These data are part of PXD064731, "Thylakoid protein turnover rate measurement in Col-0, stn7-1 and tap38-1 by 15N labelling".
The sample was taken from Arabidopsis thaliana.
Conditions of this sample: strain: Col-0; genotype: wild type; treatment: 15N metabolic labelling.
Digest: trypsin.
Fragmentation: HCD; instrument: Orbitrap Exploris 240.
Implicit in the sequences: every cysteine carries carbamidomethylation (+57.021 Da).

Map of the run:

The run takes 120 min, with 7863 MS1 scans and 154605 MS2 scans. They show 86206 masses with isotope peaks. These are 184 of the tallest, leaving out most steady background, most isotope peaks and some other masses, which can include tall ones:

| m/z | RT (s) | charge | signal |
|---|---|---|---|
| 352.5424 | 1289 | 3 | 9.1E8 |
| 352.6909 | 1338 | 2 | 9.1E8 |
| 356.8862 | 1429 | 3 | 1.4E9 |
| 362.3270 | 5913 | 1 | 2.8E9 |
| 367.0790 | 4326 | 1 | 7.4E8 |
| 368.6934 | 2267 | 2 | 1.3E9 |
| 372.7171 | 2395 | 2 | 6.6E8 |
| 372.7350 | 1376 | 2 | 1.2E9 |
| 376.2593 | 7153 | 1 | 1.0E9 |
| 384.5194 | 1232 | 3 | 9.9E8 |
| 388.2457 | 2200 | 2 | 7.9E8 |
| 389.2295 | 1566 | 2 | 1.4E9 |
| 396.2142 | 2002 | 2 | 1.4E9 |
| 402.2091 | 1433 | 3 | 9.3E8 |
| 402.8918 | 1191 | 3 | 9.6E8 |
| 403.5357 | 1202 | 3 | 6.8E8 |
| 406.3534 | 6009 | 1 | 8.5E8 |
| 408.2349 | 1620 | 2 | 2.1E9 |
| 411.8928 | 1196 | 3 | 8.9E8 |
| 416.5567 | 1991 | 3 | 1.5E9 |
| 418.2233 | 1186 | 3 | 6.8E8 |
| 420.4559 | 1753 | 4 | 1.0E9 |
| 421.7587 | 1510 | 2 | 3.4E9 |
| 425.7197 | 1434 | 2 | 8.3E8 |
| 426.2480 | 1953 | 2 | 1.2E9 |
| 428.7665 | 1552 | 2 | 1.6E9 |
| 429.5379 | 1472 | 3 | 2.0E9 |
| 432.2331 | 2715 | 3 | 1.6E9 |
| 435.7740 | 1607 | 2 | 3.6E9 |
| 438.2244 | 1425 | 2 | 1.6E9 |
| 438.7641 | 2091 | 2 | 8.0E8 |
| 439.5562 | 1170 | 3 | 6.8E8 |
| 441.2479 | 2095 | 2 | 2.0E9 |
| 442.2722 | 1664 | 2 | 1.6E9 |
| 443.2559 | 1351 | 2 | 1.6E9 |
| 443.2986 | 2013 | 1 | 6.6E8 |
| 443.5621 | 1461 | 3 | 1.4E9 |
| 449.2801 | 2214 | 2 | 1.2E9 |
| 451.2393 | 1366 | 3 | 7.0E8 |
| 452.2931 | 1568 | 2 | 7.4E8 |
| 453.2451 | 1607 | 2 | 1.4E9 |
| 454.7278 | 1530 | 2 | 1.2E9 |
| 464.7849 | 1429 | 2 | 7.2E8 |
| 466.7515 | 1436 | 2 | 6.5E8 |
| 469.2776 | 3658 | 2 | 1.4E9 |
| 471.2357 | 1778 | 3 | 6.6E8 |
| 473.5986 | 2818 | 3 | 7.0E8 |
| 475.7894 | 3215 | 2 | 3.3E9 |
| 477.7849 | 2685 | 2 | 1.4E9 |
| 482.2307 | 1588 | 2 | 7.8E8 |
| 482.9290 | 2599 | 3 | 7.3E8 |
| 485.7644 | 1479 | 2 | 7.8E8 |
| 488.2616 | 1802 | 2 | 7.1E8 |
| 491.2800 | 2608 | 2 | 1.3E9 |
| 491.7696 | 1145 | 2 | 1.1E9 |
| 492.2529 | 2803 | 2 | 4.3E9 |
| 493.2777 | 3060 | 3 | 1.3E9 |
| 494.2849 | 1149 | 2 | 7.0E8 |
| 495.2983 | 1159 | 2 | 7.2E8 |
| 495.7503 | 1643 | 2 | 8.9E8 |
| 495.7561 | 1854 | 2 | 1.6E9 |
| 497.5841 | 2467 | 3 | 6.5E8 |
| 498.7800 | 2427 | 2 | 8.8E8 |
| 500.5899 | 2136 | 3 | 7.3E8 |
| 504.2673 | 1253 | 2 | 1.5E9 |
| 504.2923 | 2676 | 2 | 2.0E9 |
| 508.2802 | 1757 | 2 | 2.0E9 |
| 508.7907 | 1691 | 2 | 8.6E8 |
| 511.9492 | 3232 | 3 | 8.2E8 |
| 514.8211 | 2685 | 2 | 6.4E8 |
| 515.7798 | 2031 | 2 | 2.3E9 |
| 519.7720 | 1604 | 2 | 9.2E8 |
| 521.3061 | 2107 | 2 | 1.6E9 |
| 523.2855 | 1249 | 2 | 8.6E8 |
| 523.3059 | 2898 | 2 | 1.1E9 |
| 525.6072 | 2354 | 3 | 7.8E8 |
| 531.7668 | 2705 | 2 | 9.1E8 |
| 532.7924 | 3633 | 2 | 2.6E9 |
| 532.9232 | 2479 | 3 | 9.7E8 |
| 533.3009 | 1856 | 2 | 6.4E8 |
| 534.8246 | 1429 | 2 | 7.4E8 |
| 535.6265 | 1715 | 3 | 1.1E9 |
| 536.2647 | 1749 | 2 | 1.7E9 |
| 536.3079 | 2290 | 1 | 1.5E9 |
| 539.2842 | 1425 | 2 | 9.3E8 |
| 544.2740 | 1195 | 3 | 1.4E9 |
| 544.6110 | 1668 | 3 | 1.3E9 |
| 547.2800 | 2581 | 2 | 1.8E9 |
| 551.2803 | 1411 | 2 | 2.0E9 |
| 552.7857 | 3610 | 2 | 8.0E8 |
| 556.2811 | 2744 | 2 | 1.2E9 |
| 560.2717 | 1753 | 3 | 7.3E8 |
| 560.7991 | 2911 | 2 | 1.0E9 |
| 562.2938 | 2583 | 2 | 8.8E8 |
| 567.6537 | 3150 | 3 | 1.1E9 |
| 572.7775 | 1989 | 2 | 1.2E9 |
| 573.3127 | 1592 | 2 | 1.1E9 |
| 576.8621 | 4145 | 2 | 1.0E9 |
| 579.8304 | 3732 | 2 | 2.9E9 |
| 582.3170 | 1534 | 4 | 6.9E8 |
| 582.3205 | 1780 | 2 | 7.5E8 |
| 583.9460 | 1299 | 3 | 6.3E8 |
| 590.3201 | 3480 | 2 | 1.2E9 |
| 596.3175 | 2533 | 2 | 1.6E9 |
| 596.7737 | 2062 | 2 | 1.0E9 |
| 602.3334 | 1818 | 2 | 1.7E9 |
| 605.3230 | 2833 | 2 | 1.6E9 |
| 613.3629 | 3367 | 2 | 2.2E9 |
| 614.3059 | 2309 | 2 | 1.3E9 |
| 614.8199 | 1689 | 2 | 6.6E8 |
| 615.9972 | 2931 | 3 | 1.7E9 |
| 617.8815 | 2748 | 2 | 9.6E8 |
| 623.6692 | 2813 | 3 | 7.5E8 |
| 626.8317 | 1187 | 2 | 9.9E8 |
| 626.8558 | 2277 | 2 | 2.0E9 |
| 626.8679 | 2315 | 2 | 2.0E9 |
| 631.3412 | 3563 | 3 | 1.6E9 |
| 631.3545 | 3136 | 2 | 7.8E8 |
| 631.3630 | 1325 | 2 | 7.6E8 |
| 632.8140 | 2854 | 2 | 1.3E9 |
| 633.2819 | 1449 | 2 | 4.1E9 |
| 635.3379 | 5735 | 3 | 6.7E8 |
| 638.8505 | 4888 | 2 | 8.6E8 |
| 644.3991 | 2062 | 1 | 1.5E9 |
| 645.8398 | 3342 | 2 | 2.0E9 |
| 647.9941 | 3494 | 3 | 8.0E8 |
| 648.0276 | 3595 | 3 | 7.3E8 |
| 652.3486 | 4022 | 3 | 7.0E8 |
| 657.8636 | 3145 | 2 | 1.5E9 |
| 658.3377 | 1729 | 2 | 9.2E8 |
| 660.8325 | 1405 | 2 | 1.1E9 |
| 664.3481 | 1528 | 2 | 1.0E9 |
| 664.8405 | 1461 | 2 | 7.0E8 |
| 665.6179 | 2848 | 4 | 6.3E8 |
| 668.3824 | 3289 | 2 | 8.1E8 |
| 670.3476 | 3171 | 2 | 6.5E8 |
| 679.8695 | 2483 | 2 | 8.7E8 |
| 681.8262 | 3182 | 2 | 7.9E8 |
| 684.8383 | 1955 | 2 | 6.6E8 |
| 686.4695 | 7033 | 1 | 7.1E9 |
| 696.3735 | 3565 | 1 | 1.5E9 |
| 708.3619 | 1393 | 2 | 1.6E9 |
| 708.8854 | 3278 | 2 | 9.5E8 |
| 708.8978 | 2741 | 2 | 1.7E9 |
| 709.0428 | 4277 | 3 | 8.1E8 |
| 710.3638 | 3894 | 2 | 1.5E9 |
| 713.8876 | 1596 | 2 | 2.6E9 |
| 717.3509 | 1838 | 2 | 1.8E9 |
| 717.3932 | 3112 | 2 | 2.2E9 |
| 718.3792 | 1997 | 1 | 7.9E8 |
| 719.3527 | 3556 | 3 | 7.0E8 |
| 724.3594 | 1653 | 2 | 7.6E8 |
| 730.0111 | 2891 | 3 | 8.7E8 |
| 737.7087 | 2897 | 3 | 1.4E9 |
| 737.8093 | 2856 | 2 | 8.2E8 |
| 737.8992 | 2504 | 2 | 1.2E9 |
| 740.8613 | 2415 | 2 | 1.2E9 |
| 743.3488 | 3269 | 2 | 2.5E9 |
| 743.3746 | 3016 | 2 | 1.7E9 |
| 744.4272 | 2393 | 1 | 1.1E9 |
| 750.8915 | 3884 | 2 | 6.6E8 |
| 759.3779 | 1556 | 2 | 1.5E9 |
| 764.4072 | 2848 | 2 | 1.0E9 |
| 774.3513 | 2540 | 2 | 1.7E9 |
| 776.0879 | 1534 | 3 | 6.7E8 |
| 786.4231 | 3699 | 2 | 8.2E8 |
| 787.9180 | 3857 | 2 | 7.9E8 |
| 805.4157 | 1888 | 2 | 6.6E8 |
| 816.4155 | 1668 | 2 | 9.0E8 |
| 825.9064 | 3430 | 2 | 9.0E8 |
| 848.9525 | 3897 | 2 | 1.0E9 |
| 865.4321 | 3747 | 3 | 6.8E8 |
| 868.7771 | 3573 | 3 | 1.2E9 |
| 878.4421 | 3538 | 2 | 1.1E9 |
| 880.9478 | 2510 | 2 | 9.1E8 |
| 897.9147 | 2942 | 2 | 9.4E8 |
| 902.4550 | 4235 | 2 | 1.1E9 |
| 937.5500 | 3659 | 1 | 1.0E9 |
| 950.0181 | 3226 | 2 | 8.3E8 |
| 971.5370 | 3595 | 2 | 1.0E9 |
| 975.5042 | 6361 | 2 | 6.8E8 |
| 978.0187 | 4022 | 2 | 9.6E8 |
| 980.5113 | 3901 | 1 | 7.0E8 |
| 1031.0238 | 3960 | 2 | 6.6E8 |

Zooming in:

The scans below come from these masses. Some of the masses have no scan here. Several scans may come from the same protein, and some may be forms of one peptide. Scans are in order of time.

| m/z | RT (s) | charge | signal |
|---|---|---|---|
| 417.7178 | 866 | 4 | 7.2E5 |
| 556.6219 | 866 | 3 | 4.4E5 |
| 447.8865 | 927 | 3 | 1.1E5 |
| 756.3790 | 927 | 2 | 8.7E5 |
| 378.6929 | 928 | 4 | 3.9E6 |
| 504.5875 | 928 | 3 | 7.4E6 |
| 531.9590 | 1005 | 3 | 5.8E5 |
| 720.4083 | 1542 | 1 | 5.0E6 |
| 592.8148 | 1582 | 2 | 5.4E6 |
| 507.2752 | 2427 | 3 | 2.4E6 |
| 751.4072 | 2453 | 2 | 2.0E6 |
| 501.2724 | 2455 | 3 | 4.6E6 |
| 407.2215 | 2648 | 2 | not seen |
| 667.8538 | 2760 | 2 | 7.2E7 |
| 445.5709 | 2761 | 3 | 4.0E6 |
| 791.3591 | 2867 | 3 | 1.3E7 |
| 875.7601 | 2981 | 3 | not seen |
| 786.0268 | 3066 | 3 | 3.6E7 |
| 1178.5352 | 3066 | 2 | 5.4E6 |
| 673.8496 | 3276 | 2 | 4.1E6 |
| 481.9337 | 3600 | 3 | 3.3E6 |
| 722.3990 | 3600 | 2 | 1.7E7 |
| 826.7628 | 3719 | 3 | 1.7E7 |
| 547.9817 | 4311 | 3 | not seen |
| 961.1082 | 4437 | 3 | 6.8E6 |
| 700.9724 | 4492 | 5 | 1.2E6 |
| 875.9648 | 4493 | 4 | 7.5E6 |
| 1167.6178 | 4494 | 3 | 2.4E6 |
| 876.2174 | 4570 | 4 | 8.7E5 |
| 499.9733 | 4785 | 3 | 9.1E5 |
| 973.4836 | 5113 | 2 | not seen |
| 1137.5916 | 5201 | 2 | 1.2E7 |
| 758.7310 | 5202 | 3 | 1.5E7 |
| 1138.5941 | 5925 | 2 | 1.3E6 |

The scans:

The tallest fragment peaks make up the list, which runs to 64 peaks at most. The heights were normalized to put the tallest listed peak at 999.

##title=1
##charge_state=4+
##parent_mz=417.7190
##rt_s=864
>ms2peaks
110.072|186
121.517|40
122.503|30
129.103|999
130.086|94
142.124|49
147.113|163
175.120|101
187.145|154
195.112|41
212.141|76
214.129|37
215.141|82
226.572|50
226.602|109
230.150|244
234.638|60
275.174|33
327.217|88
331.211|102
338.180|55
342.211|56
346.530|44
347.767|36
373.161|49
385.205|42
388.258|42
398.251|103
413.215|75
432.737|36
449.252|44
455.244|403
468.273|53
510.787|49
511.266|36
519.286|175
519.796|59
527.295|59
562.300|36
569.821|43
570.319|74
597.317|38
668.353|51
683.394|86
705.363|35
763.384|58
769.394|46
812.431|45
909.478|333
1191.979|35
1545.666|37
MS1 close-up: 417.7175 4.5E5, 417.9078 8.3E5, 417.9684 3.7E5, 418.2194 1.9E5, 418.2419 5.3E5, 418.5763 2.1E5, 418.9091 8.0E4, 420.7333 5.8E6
Peaks accounted for: {"175.120": "y1+", "331.211": "y3+", "468.273": "y4+", "234.638": "y4++", "597.317": "y5+", "668.353": "y6+", "769.394": "y7+", "385.205": "y7++", "449.252": "y8++", "338.180": "y9+++", "214.129": "b2+", "327.217": "b3+", "398.251": "b4+", "527.295": "b5+", "413.215": "precursor-H2O++++", "110.072": "imm(H)"}
Rank 1: RGLAEEDKTAEHGVR, very high
Source protein: Lipoxygenase 2, chloroplastic (LOX2, P38418)

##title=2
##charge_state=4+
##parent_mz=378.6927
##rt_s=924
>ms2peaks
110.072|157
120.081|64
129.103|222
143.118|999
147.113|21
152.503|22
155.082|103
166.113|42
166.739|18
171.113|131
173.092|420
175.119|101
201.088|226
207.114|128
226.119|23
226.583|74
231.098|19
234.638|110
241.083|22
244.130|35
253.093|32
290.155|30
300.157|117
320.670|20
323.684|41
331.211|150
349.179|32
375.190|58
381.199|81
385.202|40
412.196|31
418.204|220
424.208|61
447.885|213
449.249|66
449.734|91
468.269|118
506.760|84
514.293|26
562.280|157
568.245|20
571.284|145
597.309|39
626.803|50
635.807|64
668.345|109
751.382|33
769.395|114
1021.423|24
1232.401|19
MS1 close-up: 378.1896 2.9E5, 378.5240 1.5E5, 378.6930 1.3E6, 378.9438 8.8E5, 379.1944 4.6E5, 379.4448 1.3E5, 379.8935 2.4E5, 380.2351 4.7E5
Compared with scan 1, the neutral mass is about 156.11 Da lighter. Recurring here: scan 1's y3+, y4+, y4++, y5+, y6+, y7+, y7++ and y8++. Moved by the same mass: scan 1's b3+ to 171.113 (b2+ here).
Peaks accounted for: {"175.119": "y1+", "331.211": "y3+", "468.269": "y4+", "234.638": "y4++", "597.309": "y5+", "668.345": "y6+", "769.395": "y7+", "385.202": "y7++", "449.249": "y8++", "506.760": "y9++", "571.284": "y10++", "635.807": "y11++", "424.208": "y11+++", "447.885": "y12+++", "171.113": "b2+", "290.155": "y5-H2O++", "751.382": "y7-H2O+", "562.280": "y10-H2O++", "626.803": "y11-H2O++", "143.118": "a2+", "155.082": "int TA-H2O", "173.092": "int TA", "201.088": "int AE", "244.130": "int DK", "110.072": "imm(H)"}
Rank 1: GLAEEDKTAEHGVR, very high
Source protein: Lipoxygenase 2, chloroplastic (LOX2, P38418)

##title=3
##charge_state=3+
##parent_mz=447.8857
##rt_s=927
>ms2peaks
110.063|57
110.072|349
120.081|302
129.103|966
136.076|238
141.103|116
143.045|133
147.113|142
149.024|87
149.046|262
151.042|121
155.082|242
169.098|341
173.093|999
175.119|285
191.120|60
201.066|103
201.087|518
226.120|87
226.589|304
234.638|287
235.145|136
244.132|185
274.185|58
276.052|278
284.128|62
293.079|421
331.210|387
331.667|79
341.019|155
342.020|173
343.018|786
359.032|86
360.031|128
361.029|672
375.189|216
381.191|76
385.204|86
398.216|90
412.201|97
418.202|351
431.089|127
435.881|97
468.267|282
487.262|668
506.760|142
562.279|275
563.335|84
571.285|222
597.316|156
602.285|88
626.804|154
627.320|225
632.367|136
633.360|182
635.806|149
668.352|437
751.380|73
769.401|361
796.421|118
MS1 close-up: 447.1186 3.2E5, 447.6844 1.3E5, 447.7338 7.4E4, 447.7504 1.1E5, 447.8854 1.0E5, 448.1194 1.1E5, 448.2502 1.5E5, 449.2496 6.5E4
Against scan 2, the neutral mass is about 170.11 Da lighter. Recurring here: scan 2's y4++, y5+, y6+, y7+, y7++, y9++, y10++ and y11++.
Peaks accounted for: {"175.119": "y1+", "274.185": "y2+", "331.210": "y3+", "468.267": "y4+", "234.638": "y4++", "597.316": "y5+", "668.352": "y6+", "769.401": "y7+", "385.204": "y7++", "506.760": "y9++", "571.285": "y10++", "381.191": "y10+++", "635.806": "y11++", "201.087": "b2+", "226.120": "y4-NH3++", "751.380": "y7-H2O+", "562.279": "y10-H2O++", "626.804": "y11-H2O++", "173.093": "a2+", "110.072": "imm(H)"}
Rank 1: AEEDKTAEHGVR, very high
Source protein: Lipoxygenase 2, chloroplastic (LOX2, P38418)

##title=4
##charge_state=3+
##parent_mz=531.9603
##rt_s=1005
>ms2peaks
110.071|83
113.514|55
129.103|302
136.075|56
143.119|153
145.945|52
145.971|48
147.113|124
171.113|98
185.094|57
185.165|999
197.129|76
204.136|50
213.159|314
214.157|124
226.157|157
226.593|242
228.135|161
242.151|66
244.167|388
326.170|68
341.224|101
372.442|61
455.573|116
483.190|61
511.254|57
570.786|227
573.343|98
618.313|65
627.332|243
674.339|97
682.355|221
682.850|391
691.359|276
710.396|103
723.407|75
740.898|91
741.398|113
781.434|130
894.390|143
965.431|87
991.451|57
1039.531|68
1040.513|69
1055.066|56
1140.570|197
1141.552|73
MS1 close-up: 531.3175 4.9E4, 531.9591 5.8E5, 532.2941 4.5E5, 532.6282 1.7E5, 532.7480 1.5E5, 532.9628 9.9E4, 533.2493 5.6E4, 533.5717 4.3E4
Peaks accounted for: {"147.113": "y1+", "244.167": "y2+", "573.343": "y5+", "710.396": "y6+", "781.434": "y7+", "1039.531": "y9+", "1140.570": "y10+", "570.786": "y10++", "627.332": "y11++", "691.359": "y12++", "740.898": "y13++", "213.159": "b2+", "341.224": "b3+", "129.103": "y1-H2O+", "226.157": "y2-H2O+", "511.254": "y9-H2O++", "682.355": "y12-H2O++", "682.850": "y12-NH3++", "185.165": "a2+", "214.157": "int QL-CO", "228.135": "int VQ", "242.151": "int QL", "110.071": "imm(H)", "741.398": "y13++ isotope"}
Rank 1: IVQLTEEAHSNKPK, very high
Source protein: Probable cadmium/zinc-transporting ATPase HMA1, chloroplastic (HMA1, Q9M3H5)

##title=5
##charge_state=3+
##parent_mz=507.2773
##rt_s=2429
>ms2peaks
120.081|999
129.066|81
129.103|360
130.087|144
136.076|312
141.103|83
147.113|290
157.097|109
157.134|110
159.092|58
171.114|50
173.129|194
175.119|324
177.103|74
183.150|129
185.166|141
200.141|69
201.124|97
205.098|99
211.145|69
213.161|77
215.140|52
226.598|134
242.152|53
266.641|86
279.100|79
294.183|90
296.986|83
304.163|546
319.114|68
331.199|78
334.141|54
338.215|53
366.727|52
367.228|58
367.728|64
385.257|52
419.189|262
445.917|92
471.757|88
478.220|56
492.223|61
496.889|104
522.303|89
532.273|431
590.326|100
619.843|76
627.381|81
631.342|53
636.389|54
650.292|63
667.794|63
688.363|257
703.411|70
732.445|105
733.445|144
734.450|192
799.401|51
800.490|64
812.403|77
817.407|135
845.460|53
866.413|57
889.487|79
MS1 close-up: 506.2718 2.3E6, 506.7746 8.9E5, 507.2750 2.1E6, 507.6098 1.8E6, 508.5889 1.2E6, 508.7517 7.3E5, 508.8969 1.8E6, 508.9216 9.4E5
Peaks accounted for: {"175.119": "y1+", "304.163": "y2+", "419.189": "y3+", "532.273": "y4+", "266.641": "y4++", "631.342": "y5+", "688.363": "y6+", "817.407": "y7+", "590.326": "b5+", "703.411": "b6+", "889.487": "b8+", "799.401": "y7-H2O+", "141.103": "b3-H2O++", "136.076": "imm(Y)"}
Rank 1: GKLQYLEGVIDER, very high
Source protein: Lipoxygenase 2, chloroplastic (LOX2, P38418)

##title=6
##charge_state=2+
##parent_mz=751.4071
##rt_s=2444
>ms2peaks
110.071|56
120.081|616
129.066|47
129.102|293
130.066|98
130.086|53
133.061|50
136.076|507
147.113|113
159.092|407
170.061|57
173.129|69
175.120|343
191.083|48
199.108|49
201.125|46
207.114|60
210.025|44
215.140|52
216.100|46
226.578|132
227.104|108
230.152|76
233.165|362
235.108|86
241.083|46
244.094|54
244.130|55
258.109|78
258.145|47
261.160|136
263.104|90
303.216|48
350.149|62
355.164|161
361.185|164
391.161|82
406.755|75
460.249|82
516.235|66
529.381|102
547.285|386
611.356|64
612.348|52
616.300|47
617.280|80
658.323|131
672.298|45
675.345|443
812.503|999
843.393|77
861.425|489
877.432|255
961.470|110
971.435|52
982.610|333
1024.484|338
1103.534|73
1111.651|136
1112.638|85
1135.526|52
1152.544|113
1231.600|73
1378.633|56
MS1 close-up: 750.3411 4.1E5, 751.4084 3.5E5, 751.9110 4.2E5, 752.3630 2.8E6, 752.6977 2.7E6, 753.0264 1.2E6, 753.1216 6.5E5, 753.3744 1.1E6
Peaks accounted for: {"175.120": "y1+", "303.216": "y2+", "529.381": "y4+", "812.503": "y7+", "406.755": "y7++", "982.610": "y9+", "1111.651": "y10+", "263.104": "b2+", "391.161": "b3+", "611.356": "y11-H2O++", "672.298": "b6-H2O+", "235.108": "a2+", "120.081": "imm(F)"}
Rank 1: FDQEGLPADLIKR, very high
Source protein: Lipoxygenase 2, chloroplastic (LOX2, P38418)
Probably mixed in: FITKEEEPEQYWQSVGER [z=3] - b2+ 261.160, y3+ 361.185, y5+ 547.285, y6+ 675.345, y7+ 861.425, b7+ 877.432, y8+ 1024.484, b9+ 1103.534, y9+ 1152.544

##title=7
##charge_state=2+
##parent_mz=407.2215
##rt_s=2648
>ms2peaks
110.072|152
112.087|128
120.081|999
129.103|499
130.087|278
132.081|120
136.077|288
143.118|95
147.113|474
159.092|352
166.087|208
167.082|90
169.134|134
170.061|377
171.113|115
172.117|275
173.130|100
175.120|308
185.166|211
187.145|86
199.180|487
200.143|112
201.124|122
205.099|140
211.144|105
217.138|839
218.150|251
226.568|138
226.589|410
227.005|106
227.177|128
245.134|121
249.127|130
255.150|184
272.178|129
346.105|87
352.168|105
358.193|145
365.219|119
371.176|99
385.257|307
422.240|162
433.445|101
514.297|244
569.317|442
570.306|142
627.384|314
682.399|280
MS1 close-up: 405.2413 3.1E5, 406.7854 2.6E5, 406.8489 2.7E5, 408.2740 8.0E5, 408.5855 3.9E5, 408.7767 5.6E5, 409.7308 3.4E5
Peaks accounted for: {"147.113": "y1+", "218.150": "y2+", "365.219": "y3+", "422.240": "y4+", "569.317": "y5+", "682.399": "y6+", "245.134": "b2+", "129.103": "y1-H2O+", "130.087": "y1-NH3+", "201.124": "y2-NH3+", "217.138": "a2+", "352.168": "int FGF", "120.081": "imm(F)"}
Rank 1: MLFGFAK, very high
Source protein: Probable cadmium/zinc-transporting ATPase HMA1, chloroplastic (HMA1, Q9M3H5)

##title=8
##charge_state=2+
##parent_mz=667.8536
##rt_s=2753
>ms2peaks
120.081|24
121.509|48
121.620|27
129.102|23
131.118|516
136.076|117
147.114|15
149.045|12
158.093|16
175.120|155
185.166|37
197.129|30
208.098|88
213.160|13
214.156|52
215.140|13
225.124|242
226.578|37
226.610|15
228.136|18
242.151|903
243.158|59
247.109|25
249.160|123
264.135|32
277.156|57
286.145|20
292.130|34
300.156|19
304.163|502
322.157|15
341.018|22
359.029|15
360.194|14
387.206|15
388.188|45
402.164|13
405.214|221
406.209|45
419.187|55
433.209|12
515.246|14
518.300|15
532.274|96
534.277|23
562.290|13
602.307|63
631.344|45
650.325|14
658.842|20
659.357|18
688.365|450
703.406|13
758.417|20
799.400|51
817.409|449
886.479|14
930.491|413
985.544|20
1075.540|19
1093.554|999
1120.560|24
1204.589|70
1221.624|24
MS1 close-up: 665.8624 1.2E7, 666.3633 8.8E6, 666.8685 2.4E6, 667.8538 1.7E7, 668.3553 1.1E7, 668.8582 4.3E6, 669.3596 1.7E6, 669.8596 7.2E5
Compared with scan 5, this peptide measures about 185.12 Da lighter. The peaks in common include scan 5's y1+, y2+, y3+, y4+, y5+, y6+ and y7+. Moved by the same mass: scan 5's b5+ to 405.214 (b3+ here), b6+ to 518.300 (b4+ here).
Peaks accounted for: {"175.120": "y1+", "304.163": "y2+", "419.187": "y3+", "532.274": "y4+", "631.344": "y5+", "688.365": "y6+", "817.409": "y7+", "930.491": "y8+", "1093.554": "y9+", "1221.624": "y10+", "242.151": "b2+", "405.214": "b3+", "518.300": "b4+", "158.093": "y1-NH3+", "402.164": "y3-NH3+", "515.246": "y4-NH3+", "799.400": "y7-H2O+", "1075.540": "y9-H2O+", "1204.589": "y10-NH3+", "602.307": "y10-H2O++", "225.124": "b2-NH3+", "387.206": "b3-H2O+", "388.188": "b3-NH3+", "214.156": "a2+", "658.842": "precursor-H2O++", "185.166": "int VI-CO", "213.160": "int VI", "249.160": "int YL-CO", "264.135": "int QY-CO", "277.156": "int YL", "292.130": "int QY", "300.156": "int LEG", "136.076": "imm(Y)"}
Rank 1: LQYLEGVIDER, very high
Source protein: Lipoxygenase 2, chloroplastic (LOX2, P38418)

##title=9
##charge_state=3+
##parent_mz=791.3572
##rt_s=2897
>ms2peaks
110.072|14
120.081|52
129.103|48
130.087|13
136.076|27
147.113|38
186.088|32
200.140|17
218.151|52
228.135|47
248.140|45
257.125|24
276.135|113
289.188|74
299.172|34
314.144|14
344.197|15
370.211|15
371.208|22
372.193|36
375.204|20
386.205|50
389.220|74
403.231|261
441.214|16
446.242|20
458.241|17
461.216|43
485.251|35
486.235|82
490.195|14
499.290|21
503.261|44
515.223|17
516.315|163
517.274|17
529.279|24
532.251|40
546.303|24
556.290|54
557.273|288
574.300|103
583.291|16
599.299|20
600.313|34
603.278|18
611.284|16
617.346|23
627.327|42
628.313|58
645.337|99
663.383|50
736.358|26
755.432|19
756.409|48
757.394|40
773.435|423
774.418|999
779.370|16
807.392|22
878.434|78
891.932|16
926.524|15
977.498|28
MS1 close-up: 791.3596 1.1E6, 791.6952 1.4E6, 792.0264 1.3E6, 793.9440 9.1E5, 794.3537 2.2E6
Peaks accounted for: {"147.113": "y1+", "891.932": "y15++", "129.103": "y1-H2O+", "130.087": "y1-NH3+", "441.214": "y7-H2O++", "120.081": "imm(F)", "136.076": "imm(Y)"}
Rank 1: M[Oxidation]PTEDPTDEALKEFYESPEK, low
Source protein: Lipoxygenase 2, chloroplastic (LOX2, P38418), if the peptide is right

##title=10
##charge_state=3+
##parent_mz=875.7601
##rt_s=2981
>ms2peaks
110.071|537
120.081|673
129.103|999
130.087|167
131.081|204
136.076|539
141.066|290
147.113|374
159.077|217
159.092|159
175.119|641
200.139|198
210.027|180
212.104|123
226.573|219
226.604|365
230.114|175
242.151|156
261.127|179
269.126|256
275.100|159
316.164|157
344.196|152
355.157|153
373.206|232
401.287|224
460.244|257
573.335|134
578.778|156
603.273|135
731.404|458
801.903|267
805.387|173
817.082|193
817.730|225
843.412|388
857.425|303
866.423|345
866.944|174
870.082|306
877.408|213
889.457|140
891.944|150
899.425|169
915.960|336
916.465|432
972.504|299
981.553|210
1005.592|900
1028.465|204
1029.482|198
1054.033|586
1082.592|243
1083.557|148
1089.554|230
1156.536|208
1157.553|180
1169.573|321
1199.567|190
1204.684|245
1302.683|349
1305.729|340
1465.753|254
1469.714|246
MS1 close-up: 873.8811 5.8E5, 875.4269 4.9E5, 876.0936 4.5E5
Peaks accounted for: {"147.113": "y1+", "373.206": "y3+", "460.244": "y4+", "899.425": "y7+", "1028.465": "y8+", "891.944": "y15++", "843.412": "b7+", "1156.536": "b10+", "578.778": "b10++", "1469.714": "b13+", "129.103": "y1-H2O+", "130.087": "y1-NH3+", "870.082": "precursor-NH3+++", "120.081": "imm(F)", "136.076": "imm(Y)"}
Rank 1: IRMPTEDPTDEALKEFYESPEK, high or GTQCAYIVEHYGYTHLSAGDLLR at M+1, very low
Source protein: Lipoxygenase 2, chloroplastic (LOX2, P38418)

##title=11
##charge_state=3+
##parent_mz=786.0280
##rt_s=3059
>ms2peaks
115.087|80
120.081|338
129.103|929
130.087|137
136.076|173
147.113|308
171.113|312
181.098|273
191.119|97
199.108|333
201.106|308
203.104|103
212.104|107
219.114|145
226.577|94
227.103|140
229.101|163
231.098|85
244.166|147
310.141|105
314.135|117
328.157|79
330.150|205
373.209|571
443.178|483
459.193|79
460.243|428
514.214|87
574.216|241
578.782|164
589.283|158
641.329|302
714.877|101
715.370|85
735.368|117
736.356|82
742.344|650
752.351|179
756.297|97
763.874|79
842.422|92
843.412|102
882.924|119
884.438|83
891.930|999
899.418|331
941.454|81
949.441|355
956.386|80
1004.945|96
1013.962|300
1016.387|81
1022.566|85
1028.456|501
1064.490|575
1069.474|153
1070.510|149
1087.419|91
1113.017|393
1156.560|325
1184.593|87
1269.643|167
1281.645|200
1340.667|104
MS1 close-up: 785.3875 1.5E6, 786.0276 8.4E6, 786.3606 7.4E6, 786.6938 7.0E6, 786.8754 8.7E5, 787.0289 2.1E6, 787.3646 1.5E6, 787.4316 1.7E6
Compared with scan 10, the neutral mass is about 269.20 Da lighter. The peaks in common include scan 10's y1+, y3+, y4+, y7+, y8+ and y15++. Shifted by that mass: scan 10's b7+ to 574.216 (b5+ here).
Peaks accounted for: {"147.113": "y1+", "373.209": "y3+", "460.243": "y4+", "589.283": "y5+", "752.351": "y6+", "899.418": "y7+", "1028.456": "y8+", "1156.560": "y9+", "578.782": "y9++", "1269.643": "y10+", "1340.667": "y11+", "735.368": "y12++", "843.412": "y14++", "891.930": "y15++", "949.441": "y16++", "1013.962": "y17++", "1064.490": "y18++", "1113.017": "y19++", "742.344": "y19+++", "229.101": "b2+", "330.150": "b3+", "459.193": "b4+", "574.216": "b5+", "1016.387": "b9+", "1087.419": "b10+", "129.103": "y1-H2O+", "130.087": "y1-NH3+", "882.924": "y15-H2O++", "1004.945": "y17-H2O++", "201.106": "a2+", "171.113": "int PT-CO", "181.098": "int PT-H2O", "199.108": "int PT", "203.104": "int TE-CO", "227.103": "int PE", "231.098": "int TE", "314.135": "int DPT", "443.178": "int PTED", "514.214": "int PTDEA", "120.081": "imm(F)", "136.076": "imm(Y)"}
Rank 1: MPTEDPTDEALKEFYESPEK, very high
Source protein: Lipoxygenase 2, chloroplastic (LOX2, P38418)

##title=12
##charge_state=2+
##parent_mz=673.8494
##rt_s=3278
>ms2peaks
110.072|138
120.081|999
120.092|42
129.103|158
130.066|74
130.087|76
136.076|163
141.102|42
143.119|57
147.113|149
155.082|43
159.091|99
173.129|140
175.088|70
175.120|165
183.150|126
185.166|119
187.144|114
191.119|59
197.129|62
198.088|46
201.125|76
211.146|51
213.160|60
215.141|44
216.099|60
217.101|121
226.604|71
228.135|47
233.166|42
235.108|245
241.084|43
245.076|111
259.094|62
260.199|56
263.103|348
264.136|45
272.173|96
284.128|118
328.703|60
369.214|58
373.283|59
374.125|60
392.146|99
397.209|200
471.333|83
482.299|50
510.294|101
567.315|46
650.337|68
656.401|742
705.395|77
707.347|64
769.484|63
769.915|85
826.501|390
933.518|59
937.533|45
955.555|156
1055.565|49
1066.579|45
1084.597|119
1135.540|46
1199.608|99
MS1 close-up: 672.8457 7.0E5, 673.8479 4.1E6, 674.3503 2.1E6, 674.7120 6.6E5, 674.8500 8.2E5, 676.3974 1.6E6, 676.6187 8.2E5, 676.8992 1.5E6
Peaks accounted for: {"147.113": "y1+", "260.199": "y2+", "373.283": "y3+", "656.401": "y6+", "328.703": "y6++", "769.484": "y7+", "826.501": "y8+", "955.555": "y9+", "1084.597": "y10+", "1199.608": "y11+", "263.103": "b2+", "392.146": "b3+", "129.103": "y1-H2O+", "130.087": "y1-NH3+", "937.533": "y9-H2O+", "1066.579": "y10-H2O+", "235.108": "a2+", "183.150": "int LP-CO", "211.146": "int LP", "241.084": "int Q[Deamidated]E-H2O", "245.076": "int DQ[Deamidated]", "259.094": "int Q[Deamidated]E", "397.209": "int EGLP", "510.294": "int PADLI", "120.081": "imm(F)"}
Rank 1: FDQ[Deamidated]EGLPADLIK, very high
Source protein: Lipoxygenase 2, chloroplastic (LOX2, P38418)

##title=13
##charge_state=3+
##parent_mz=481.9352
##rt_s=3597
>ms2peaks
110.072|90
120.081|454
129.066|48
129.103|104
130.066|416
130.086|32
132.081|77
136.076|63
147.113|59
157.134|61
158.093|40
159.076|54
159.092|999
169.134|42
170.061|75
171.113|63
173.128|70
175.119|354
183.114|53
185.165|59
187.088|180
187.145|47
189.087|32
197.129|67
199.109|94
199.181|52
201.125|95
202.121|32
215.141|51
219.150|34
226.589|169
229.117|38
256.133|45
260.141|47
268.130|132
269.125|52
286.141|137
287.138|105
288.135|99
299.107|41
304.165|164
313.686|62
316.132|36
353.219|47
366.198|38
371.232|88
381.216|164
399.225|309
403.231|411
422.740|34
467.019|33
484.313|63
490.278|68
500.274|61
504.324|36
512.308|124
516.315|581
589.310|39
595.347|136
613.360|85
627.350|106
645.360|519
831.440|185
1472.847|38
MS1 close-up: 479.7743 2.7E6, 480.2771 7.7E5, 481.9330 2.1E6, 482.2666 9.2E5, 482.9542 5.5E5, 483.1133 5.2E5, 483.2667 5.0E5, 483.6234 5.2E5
Peaks accounted for: {"175.119": "y1+", "304.165": "y2+", "403.231": "y3+", "202.121": "y3++", "516.315": "y4+", "645.360": "y5+", "831.440": "y6+", "199.109": "b2+", "286.141": "b3+", "399.225": "b4+", "512.308": "b5+", "613.360": "b6+", "158.093": "y1-NH3+", "287.138": "y2-NH3+", "627.350": "y5-H2O+", "268.130": "b3-H2O+", "381.216": "b4-H2O+", "595.347": "b6-H2O+", "171.113": "a2+", "371.232": "a4+", "484.313": "a5+", "173.128": "int SL-CO", "183.114": "int SL-H2O", "187.145": "int IT-CO", "189.087": "int TS", "197.129": "int IT-H2O", "201.125": "int SL", "215.141": "int IT", "229.117": "int VE", "260.141": "int TW-CO", "288.135": "int TW", "316.132": "int WE", "159.092": "imm(W)"}
Rank 1: PTSLITWEIVER, very high
Source protein: Lipoxygenase 2, chloroplastic (LOX2, P38418)

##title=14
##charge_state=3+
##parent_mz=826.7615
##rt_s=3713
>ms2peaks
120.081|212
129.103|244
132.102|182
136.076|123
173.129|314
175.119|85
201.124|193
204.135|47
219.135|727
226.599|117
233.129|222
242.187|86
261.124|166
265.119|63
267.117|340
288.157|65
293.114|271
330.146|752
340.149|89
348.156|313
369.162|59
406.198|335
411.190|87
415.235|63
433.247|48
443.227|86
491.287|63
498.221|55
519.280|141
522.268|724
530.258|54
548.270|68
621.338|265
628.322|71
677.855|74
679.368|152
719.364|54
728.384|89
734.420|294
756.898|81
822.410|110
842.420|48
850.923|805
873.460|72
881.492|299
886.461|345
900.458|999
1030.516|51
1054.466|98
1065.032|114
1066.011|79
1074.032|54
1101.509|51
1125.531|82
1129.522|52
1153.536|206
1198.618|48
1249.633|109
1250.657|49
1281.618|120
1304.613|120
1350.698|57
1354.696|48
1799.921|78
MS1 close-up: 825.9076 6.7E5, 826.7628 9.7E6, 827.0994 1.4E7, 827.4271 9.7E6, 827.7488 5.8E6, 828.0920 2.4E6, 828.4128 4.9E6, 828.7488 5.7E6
Peaks accounted for: {"132.102": "y1+", "219.135": "y2+", "679.368": "y6+", "293.114": "b2+", "406.198": "b3+", "519.280": "b4+", "1198.618": "b10+", "628.322": "b11++", "1354.696": "b12+", "677.855": "b12++", "728.384": "b13++", "756.898": "b14++", "822.410": "b15++", "850.923": "b16++", "1799.921": "b17+", "900.458": "b17++", "1030.516": "b19++", "1074.032": "b20++", "201.124": "y2-H2O+", "1065.032": "b20-H2O++", "265.119": "a2+", "491.287": "a4+", "233.129": "int PY-CO", "242.187": "int LK", "261.124": "int PY", "288.157": "int SIS", "330.146": "int PYS-H2O", "348.156": "int PYS", "548.270": "int PYSIS", "136.076": "imm(Y)"}
Rank 1: YELLKPTSEHGVTGMGVPYSISI, very high
Source protein: Lipoxygenase 2, chloroplastic (LOX2, P38418)

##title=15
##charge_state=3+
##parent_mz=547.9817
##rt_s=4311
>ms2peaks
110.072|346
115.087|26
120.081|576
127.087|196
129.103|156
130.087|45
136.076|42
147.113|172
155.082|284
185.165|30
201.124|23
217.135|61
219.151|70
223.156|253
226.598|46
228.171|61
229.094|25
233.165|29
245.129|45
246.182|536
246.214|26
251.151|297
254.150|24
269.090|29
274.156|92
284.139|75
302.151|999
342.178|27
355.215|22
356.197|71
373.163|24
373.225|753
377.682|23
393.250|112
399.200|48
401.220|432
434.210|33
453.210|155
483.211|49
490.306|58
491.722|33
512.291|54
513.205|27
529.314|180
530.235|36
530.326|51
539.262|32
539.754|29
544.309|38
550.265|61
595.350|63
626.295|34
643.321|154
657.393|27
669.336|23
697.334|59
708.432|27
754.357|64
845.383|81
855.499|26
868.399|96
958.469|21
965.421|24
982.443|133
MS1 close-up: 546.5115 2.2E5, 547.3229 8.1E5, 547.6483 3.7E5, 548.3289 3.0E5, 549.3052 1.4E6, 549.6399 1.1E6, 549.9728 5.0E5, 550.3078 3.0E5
Peaks accounted for: {"147.113": "y1+", "595.350": "y5+", "708.432": "y6+", "855.499": "y7+", "544.309": "b6+", "657.393": "b7+", "129.103": "y1-H2O+", "130.087": "y1-NH3+", "120.081": "imm(F)"}
Rank 1: KASLGSIEFITSLFK at M+1, moderate
Source protein: Probable cadmium/zinc-transporting ATPase HMA1, chloroplastic (HMA1, Q9M3H5), if the peptide is right

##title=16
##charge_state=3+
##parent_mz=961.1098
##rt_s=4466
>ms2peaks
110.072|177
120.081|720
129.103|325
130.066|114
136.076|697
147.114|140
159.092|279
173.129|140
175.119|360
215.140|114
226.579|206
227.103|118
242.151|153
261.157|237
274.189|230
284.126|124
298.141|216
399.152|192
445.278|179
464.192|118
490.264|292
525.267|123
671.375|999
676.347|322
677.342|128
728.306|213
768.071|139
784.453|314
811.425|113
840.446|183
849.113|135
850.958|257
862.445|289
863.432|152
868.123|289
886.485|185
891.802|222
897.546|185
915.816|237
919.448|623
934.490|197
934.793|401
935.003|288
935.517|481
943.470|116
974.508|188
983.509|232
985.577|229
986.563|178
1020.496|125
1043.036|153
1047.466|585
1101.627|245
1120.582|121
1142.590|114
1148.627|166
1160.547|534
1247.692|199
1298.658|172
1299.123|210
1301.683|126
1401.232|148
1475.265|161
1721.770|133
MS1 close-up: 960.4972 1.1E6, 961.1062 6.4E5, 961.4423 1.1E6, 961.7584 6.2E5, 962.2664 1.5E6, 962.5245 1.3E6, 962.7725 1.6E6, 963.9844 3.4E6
Peaks accounted for: {"175.119": "y1+", "274.189": "y2+", "490.264": "y4+", "676.347": "y5+", "919.448": "y7+", "1721.770": "y14+", "464.192": "b3+", "1160.547": "b9+", "1142.590": "y9-H2O+", "110.072": "imm(H)", "136.076": "imm(Y)", "159.092": "imm(W)"}
Rank 1: HYYPDEELITSDEELQGWWSEVR, high
Source protein: Lipoxygenase 2, chloroplastic (LOX2, P38418)

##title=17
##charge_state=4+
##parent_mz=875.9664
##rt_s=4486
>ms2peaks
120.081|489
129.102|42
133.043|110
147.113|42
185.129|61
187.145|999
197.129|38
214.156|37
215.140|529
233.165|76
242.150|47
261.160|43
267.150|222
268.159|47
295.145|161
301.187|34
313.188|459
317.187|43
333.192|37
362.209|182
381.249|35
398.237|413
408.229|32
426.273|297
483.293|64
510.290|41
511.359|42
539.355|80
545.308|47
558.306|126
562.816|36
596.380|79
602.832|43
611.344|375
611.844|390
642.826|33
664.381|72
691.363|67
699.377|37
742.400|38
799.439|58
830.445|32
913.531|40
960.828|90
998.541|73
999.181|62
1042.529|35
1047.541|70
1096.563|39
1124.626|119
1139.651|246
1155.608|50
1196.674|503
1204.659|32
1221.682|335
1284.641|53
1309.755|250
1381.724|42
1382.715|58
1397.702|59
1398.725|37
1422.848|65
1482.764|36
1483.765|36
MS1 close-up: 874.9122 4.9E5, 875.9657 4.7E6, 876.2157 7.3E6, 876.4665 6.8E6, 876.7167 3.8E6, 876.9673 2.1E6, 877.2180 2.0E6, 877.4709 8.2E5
Peaks accounted for: {"147.113": "y1+", "333.192": "y2+", "558.306": "y4+", "913.531": "y7+", "1124.626": "y9+", "562.816": "y9++", "1221.682": "y10+", "611.344": "y10++", "1381.724": "y11+", "691.363": "y11++", "1482.764": "y12+", "215.140": "b2+", "362.209": "b3+", "129.102": "y1-H2O+", "1204.659": "y10-NH3+", "602.832": "y10-NH3++", "197.129": "b2-H2O+", "187.145": "a2+", "185.129": "int AI", "233.165": "int LF-CO", "261.160": "int LF", "267.150": "int FF-CO", "295.145": "int FF", "381.249": "int PVAI", "408.229": "int LFF", "664.381": "int PPNINK", "120.081": "imm(F)", "133.043": "imm(C(cam))", "611.844": "y10++ isotope", "1483.765": "y12+ isotope"}
Rank 1: TLFFLSDDSTLRPVAIELTCPPNINKPQWK, high
Source protein: Lipoxygenase 2, chloroplastic (LOX2, P38418)

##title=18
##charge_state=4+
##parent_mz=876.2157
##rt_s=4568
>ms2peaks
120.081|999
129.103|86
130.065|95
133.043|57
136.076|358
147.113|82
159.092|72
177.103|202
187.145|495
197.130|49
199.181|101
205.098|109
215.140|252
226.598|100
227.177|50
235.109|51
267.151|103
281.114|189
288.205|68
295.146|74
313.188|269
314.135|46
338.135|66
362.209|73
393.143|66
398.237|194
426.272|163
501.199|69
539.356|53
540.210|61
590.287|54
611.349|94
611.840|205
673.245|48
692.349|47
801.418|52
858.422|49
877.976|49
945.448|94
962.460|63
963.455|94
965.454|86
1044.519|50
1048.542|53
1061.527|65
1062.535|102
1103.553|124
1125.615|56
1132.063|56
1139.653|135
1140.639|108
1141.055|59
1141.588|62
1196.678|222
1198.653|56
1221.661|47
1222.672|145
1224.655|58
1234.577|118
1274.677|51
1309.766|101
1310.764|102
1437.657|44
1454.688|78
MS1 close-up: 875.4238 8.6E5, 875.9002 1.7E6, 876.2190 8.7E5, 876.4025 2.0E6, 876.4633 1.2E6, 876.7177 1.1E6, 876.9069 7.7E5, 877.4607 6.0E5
Peaks accounted for: {"147.113": "y1+", "801.418": "y6+", "1125.615": "y9+", "1222.672": "y10+", "611.840": "y10++", "215.140": "b2+", "362.209": "b3+", "129.103": "y1-H2O+", "197.130": "b2-H2O+", "1132.063": "b20-NH3++", "187.145": "a2+", "120.081": "imm(F)", "133.043": "imm(C(cam))", "159.092": "imm(W)"}
Rank 1: TLFFLSDDSTLRPVAIELTCPPNIN[Deamidated]KPQWK, very low or TLFFLSDDSTLRPVAIELTCPPNINKPQ[Deamidated]WK, very low or TLFFLSDDSTLRPVAIELTCPPN[Deamidated]INKPQWK, very low
Source protein: Lipoxygenase 2, chloroplastic (LOX2, P38418), if the peptide is right

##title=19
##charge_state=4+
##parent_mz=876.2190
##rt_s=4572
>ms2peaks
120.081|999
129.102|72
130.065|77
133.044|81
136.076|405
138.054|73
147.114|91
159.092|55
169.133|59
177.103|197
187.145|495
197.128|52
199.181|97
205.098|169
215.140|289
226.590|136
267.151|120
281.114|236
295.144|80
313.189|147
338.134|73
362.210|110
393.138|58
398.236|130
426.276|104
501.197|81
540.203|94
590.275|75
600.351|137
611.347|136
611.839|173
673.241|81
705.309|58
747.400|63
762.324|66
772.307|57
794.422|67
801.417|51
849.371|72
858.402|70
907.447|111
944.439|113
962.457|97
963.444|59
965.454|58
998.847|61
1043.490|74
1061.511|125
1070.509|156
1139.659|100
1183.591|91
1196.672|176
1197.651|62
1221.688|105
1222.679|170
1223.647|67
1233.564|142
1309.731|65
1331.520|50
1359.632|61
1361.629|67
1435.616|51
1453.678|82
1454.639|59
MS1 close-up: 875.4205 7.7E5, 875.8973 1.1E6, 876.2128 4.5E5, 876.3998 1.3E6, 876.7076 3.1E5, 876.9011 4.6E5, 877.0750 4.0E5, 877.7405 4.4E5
Peaks accounted for: {"147.114": "y1+", "1221.688": "y10+", "611.347": "y10++", "215.140": "b2+", "362.210": "b3+", "747.400": "b13++", "129.102": "y1-H2O+", "197.128": "b2-H2O+", "187.145": "a2+", "120.081": "imm(F)", "133.044": "imm(C(cam))", "159.092": "imm(W)"}
Rank 1: TLFFLSDDSTLRPVAIELTCPPNINKPQWK at M+1, very low or TLFFLSDDSTLRPVAIELTCPPNIN[Deamidated]KPQWK, very low or TLFFLSDDSTLRPVAIELTCPPNINKPQ[Deamidated]WK, very low
Source protein: Lipoxygenase 2, chloroplastic (LOX2, P38418), if the peptide is right

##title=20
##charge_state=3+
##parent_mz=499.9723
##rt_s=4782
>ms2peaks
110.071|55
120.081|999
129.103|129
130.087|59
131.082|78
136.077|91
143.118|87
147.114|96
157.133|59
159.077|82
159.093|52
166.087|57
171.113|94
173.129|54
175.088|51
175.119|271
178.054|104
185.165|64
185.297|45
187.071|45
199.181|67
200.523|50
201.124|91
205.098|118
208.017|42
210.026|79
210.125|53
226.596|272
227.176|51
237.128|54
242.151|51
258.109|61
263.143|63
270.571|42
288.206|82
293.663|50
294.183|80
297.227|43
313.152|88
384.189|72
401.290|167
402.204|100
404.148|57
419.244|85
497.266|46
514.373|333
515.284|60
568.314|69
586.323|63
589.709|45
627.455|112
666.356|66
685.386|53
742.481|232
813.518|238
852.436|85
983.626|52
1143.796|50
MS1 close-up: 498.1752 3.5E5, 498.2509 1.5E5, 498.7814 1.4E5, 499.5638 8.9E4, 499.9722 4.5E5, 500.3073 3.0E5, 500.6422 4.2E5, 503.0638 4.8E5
Peaks accounted for: {"175.119": "y1+", "288.206": "y2+", "401.290": "y3+", "514.373": "y4+", "627.455": "y5+", "742.481": "y6+", "813.518": "y7+", "983.626": "y9+", "159.077": "b2+", "402.204": "b5+", "515.284": "b6+", "586.323": "b7+", "685.386": "b8+", "313.152": "b4-H2O+", "384.189": "b5-H2O+", "497.266": "b6-H2O+", "568.314": "b7-H2O+", "131.082": "a2+", "242.151": "int AVA"}
Rank 1: ASATAIAVADILLLR, very high
Source protein: Probable cadmium/zinc-transporting ATPase HMA1, chloroplastic (HMA1, Q9M3H5)

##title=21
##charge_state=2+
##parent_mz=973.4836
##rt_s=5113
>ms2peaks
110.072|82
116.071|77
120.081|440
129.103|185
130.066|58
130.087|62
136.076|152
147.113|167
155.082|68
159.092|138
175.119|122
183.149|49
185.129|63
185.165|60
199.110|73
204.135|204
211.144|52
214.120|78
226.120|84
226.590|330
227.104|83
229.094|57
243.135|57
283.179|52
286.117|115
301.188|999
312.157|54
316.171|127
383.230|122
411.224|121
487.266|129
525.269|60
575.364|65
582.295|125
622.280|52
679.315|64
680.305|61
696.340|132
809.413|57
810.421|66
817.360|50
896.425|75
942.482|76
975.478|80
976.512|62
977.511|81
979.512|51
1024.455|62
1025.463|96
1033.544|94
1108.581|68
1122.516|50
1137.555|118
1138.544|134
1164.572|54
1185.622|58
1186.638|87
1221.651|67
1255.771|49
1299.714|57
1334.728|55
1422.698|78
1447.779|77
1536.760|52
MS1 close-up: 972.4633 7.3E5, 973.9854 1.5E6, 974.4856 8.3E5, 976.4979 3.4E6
Peaks accounted for: {"147.113": "y1+", "204.135": "y2+", "301.188": "y3+", "487.266": "y4+", "1024.455": "y8+", "1137.555": "y9+", "312.157": "b3+", "411.224": "b4+", "525.269": "b5+", "582.295": "b6+", "696.340": "b8+", "809.413": "b9+", "129.103": "y1-H2O+", "130.087": "y1-NH3+", "283.179": "y3-H2O+", "622.280": "b7-NH3+", "679.315": "b8-NH3+", "1033.544": "b11-H2O+", "383.230": "a4+", "155.082": "int PG", "214.120": "int VN", "229.094": "int NGG", "243.135": "int IE", "286.117": "int NGGG", "120.081": "imm(F)", "159.092": "imm(W)"}
Rank 1: [Gln->pyro-Glu]-QSLVNGGGIIETCFWPGK, very high
Source protein: Lipoxygenase 2, chloroplastic (LOX2, P38418)

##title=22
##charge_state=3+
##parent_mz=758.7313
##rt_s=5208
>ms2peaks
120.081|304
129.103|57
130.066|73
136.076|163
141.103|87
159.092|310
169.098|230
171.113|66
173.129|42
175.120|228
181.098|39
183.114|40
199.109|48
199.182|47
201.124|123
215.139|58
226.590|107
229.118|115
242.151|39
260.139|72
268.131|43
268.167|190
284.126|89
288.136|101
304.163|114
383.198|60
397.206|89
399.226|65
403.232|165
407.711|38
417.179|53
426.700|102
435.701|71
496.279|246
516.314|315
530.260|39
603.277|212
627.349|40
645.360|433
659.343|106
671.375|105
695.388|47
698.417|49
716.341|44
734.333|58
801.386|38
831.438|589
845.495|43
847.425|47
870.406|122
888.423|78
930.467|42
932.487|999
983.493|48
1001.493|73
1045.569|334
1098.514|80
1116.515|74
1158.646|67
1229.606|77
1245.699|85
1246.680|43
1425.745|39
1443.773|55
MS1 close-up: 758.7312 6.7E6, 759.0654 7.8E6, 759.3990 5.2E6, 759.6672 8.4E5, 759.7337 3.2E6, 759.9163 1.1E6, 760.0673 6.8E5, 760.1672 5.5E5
Compared with scan 13, this peptide measures about 830.39 Da heavier. Recurring here: that scan's y1+, y2+, y3+, y4+, y5+ and y6+. Moved by the same mass: scan 13's b3+ to 1116.515 (b11+ here), b4+ to 1229.606 (b12+ here).
Peaks accounted for: {"175.120": "y1+", "304.163": "y2+", "403.232": "y3+", "516.314": "y4+", "645.360": "y5+", "831.438": "y6+", "932.487": "y7+", "1045.569": "y8+", "1158.646": "y9+", "1245.699": "y10+", "1443.773": "y12+", "229.118": "b2+", "397.206": "b4+", "496.279": "b5+", "659.343": "b6+", "1116.515": "b11+", "1229.606": "b12+", "627.349": "y5-H2O+", "407.711": "y6-NH3++", "1098.514": "b11-H2O+", "1425.745": "b14-H2O+", "201.124": "a2+", "141.103": "int PA-CO", "169.098": "int PA", "171.113": "int AV", "181.098": "int PT-H2O", "199.109": "int PT", "215.139": "int IT", "260.139": "int TW-CO", "268.167": "int PAV", "284.126": "int DPA", "288.136": "int TW", "399.226": "int PTSL", "417.179": "int TWE", "530.260": "int ITWE", "603.277": "int PAVYGD", "136.076": "imm(Y)", "159.092": "imm(W)"}
Rank 1: LDPAVYGDPTSLITWEIVER, very high
Source protein: Lipoxygenase 2, chloroplastic (LOX2, P38418)

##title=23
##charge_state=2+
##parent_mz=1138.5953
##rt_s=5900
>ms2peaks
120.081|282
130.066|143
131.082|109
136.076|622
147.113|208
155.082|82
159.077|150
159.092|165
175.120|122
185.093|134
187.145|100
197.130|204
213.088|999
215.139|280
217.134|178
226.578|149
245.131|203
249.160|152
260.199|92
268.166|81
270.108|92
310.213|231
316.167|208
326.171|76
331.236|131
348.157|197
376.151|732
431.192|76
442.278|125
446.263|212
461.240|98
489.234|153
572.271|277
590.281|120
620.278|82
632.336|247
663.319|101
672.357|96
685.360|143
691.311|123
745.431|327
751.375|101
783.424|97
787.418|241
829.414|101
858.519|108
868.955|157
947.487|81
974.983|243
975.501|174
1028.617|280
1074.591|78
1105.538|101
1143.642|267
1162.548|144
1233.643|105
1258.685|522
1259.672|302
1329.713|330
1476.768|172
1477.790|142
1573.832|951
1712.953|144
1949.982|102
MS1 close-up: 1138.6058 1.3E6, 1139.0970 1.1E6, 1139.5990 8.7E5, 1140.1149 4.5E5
Peaks accounted for: {"147.113": "y1+", "260.199": "y2+", "331.236": "y3+", "446.263": "y4+", "632.336": "y5+", "745.431": "y6+", "858.519": "y7+", "1028.617": "y9+", "1143.642": "y10+", "1258.685": "y11+", "1329.713": "y12+", "1476.768": "y13+", "1573.832": "y14+", "787.418": "y14++", "868.955": "y15++", "974.983": "y17++", "215.139": "b2+", "947.487": "b8+", "197.130": "b2-H2O+", "310.213": "b3-H2O+", "685.360": "b6-H2O+", "187.145": "a2+", "185.093": "int PD-CO", "213.088": "int PD", "217.134": "int PF-CO", "245.131": "int PF", "316.167": "int PFA", "326.171": "int IPD", "376.151": "int PDY", "431.192": "int PFAN[Deamidated]", "489.234": "int IPDY", "691.311": "int PDYPFA", "120.081": "imm(F)", "136.076": "imm(Y)", "159.092": "imm(W)"}
Rank 1: LTIPDYPFAN[Deamidated]DGLILWDAIK, very high
Source protein: Lipoxygenase 2, chloroplastic (LOX2, P38418)

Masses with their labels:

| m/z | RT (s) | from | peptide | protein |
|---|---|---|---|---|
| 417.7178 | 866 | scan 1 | RGLAEEDKTAEHGVR | LOX2 |
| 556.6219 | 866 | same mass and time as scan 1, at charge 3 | RGLAEEDKTAEHGVR | LOX2 |
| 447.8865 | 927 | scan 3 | AEEDKTAEHGVR | LOX2 |
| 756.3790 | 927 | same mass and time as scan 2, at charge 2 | GLAEEDKTAEHGVR | LOX2 |
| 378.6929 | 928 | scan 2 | GLAEEDKTAEHGVR | LOX2 |
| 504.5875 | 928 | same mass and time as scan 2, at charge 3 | GLAEEDKTAEHGVR | LOX2 |
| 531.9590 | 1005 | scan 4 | IVQLTEEAHSNKPK | HMA1 |
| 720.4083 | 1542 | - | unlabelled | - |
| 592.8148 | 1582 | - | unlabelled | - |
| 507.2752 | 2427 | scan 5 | GKLQYLEGVIDER | LOX2 |
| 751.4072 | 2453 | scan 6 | FDQEGLPADLIKR | LOX2 |
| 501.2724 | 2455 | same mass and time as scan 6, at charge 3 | FDQEGLPADLIKR | LOX2 |
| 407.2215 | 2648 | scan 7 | MLFGFAK | HMA1 |
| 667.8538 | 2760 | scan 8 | LQYLEGVIDER | LOX2 |
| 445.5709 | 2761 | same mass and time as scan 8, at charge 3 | LQYLEGVIDER | LOX2 |
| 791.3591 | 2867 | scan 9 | M[Oxidation]PTEDPTDEALKEFYESPEK (uncertain) | LOX2, if the peptide is right |
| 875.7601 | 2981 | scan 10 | IRMPTEDPTDEALKEFYESPEK | LOX2 |
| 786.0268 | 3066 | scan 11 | MPTEDPTDEALKEFYESPEK | LOX2 |
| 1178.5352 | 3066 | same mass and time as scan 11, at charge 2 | MPTEDPTDEALKEFYESPEK | LOX2 |
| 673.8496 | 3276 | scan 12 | FDQ[Deamidated]EGLPADLIK | LOX2 |
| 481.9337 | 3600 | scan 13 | PTSLITWEIVER | LOX2 |
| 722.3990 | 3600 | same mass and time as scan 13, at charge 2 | PTSLITWEIVER | LOX2 |
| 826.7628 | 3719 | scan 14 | YELLKPTSEHGVTGMGVPYSISI | LOX2 |
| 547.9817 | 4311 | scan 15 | KASLGSIEFITSLFK at M+1 (uncertain) | HMA1, if the peptide is right |
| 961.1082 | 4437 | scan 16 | HYYPDEELITSDEELQGWWSEVR | LOX2 |
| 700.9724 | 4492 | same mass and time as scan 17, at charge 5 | TLFFLSDDSTLRPVAIELTCPPNINKPQWK | LOX2 |
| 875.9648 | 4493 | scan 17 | TLFFLSDDSTLRPVAIELTCPPNINKPQWK | LOX2 |
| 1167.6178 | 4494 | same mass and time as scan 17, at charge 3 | TLFFLSDDSTLRPVAIELTCPPNINKPQWK | LOX2 |
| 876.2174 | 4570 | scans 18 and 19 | TLFFLSDDSTLRPVAIELTCPPNINKPQWK at M+1 (only a guess) | LOX2, if the peptide is right |
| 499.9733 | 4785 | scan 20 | ASATAIAVADILLLR | HMA1 |
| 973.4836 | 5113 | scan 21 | [Gln->pyro-Glu]-QSLVNGGGIIETCFWPGK | LOX2 |
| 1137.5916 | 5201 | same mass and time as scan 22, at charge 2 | LDPAVYGDPTSLITWEIVER | LOX2 |
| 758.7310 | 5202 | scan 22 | LDPAVYGDPTSLITWEIVER | LOX2 |
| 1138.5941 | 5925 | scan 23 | LTIPDYPFAN[Deamidated]DGLILWDAIK | LOX2 |

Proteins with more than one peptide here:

- Scans 1, 2, 3, 5, 6, 8, 10, 11, 12, 13, 14, 16, 17, 21, 22 and 23: 16 peptides of Lipoxygenase 2, chloroplastic (LOX2, P38418). These scans cover residues 425-444, 490-519, 599-616, 632-678, 687-709, 769-790, 845-857 and 874-896 of its 896 residues. Scans 9, 18 and 19 may belong here too.
- Scans 4, 7 and 20: 3 peptides of Probable cadmium/zinc-transporting ATPase HMA1, chloroplastic (HMA1, Q9M3H5). These scans cover residues 105-111, 341-354 and 703-717 of its 819 residues. Scan 15 may belong here too.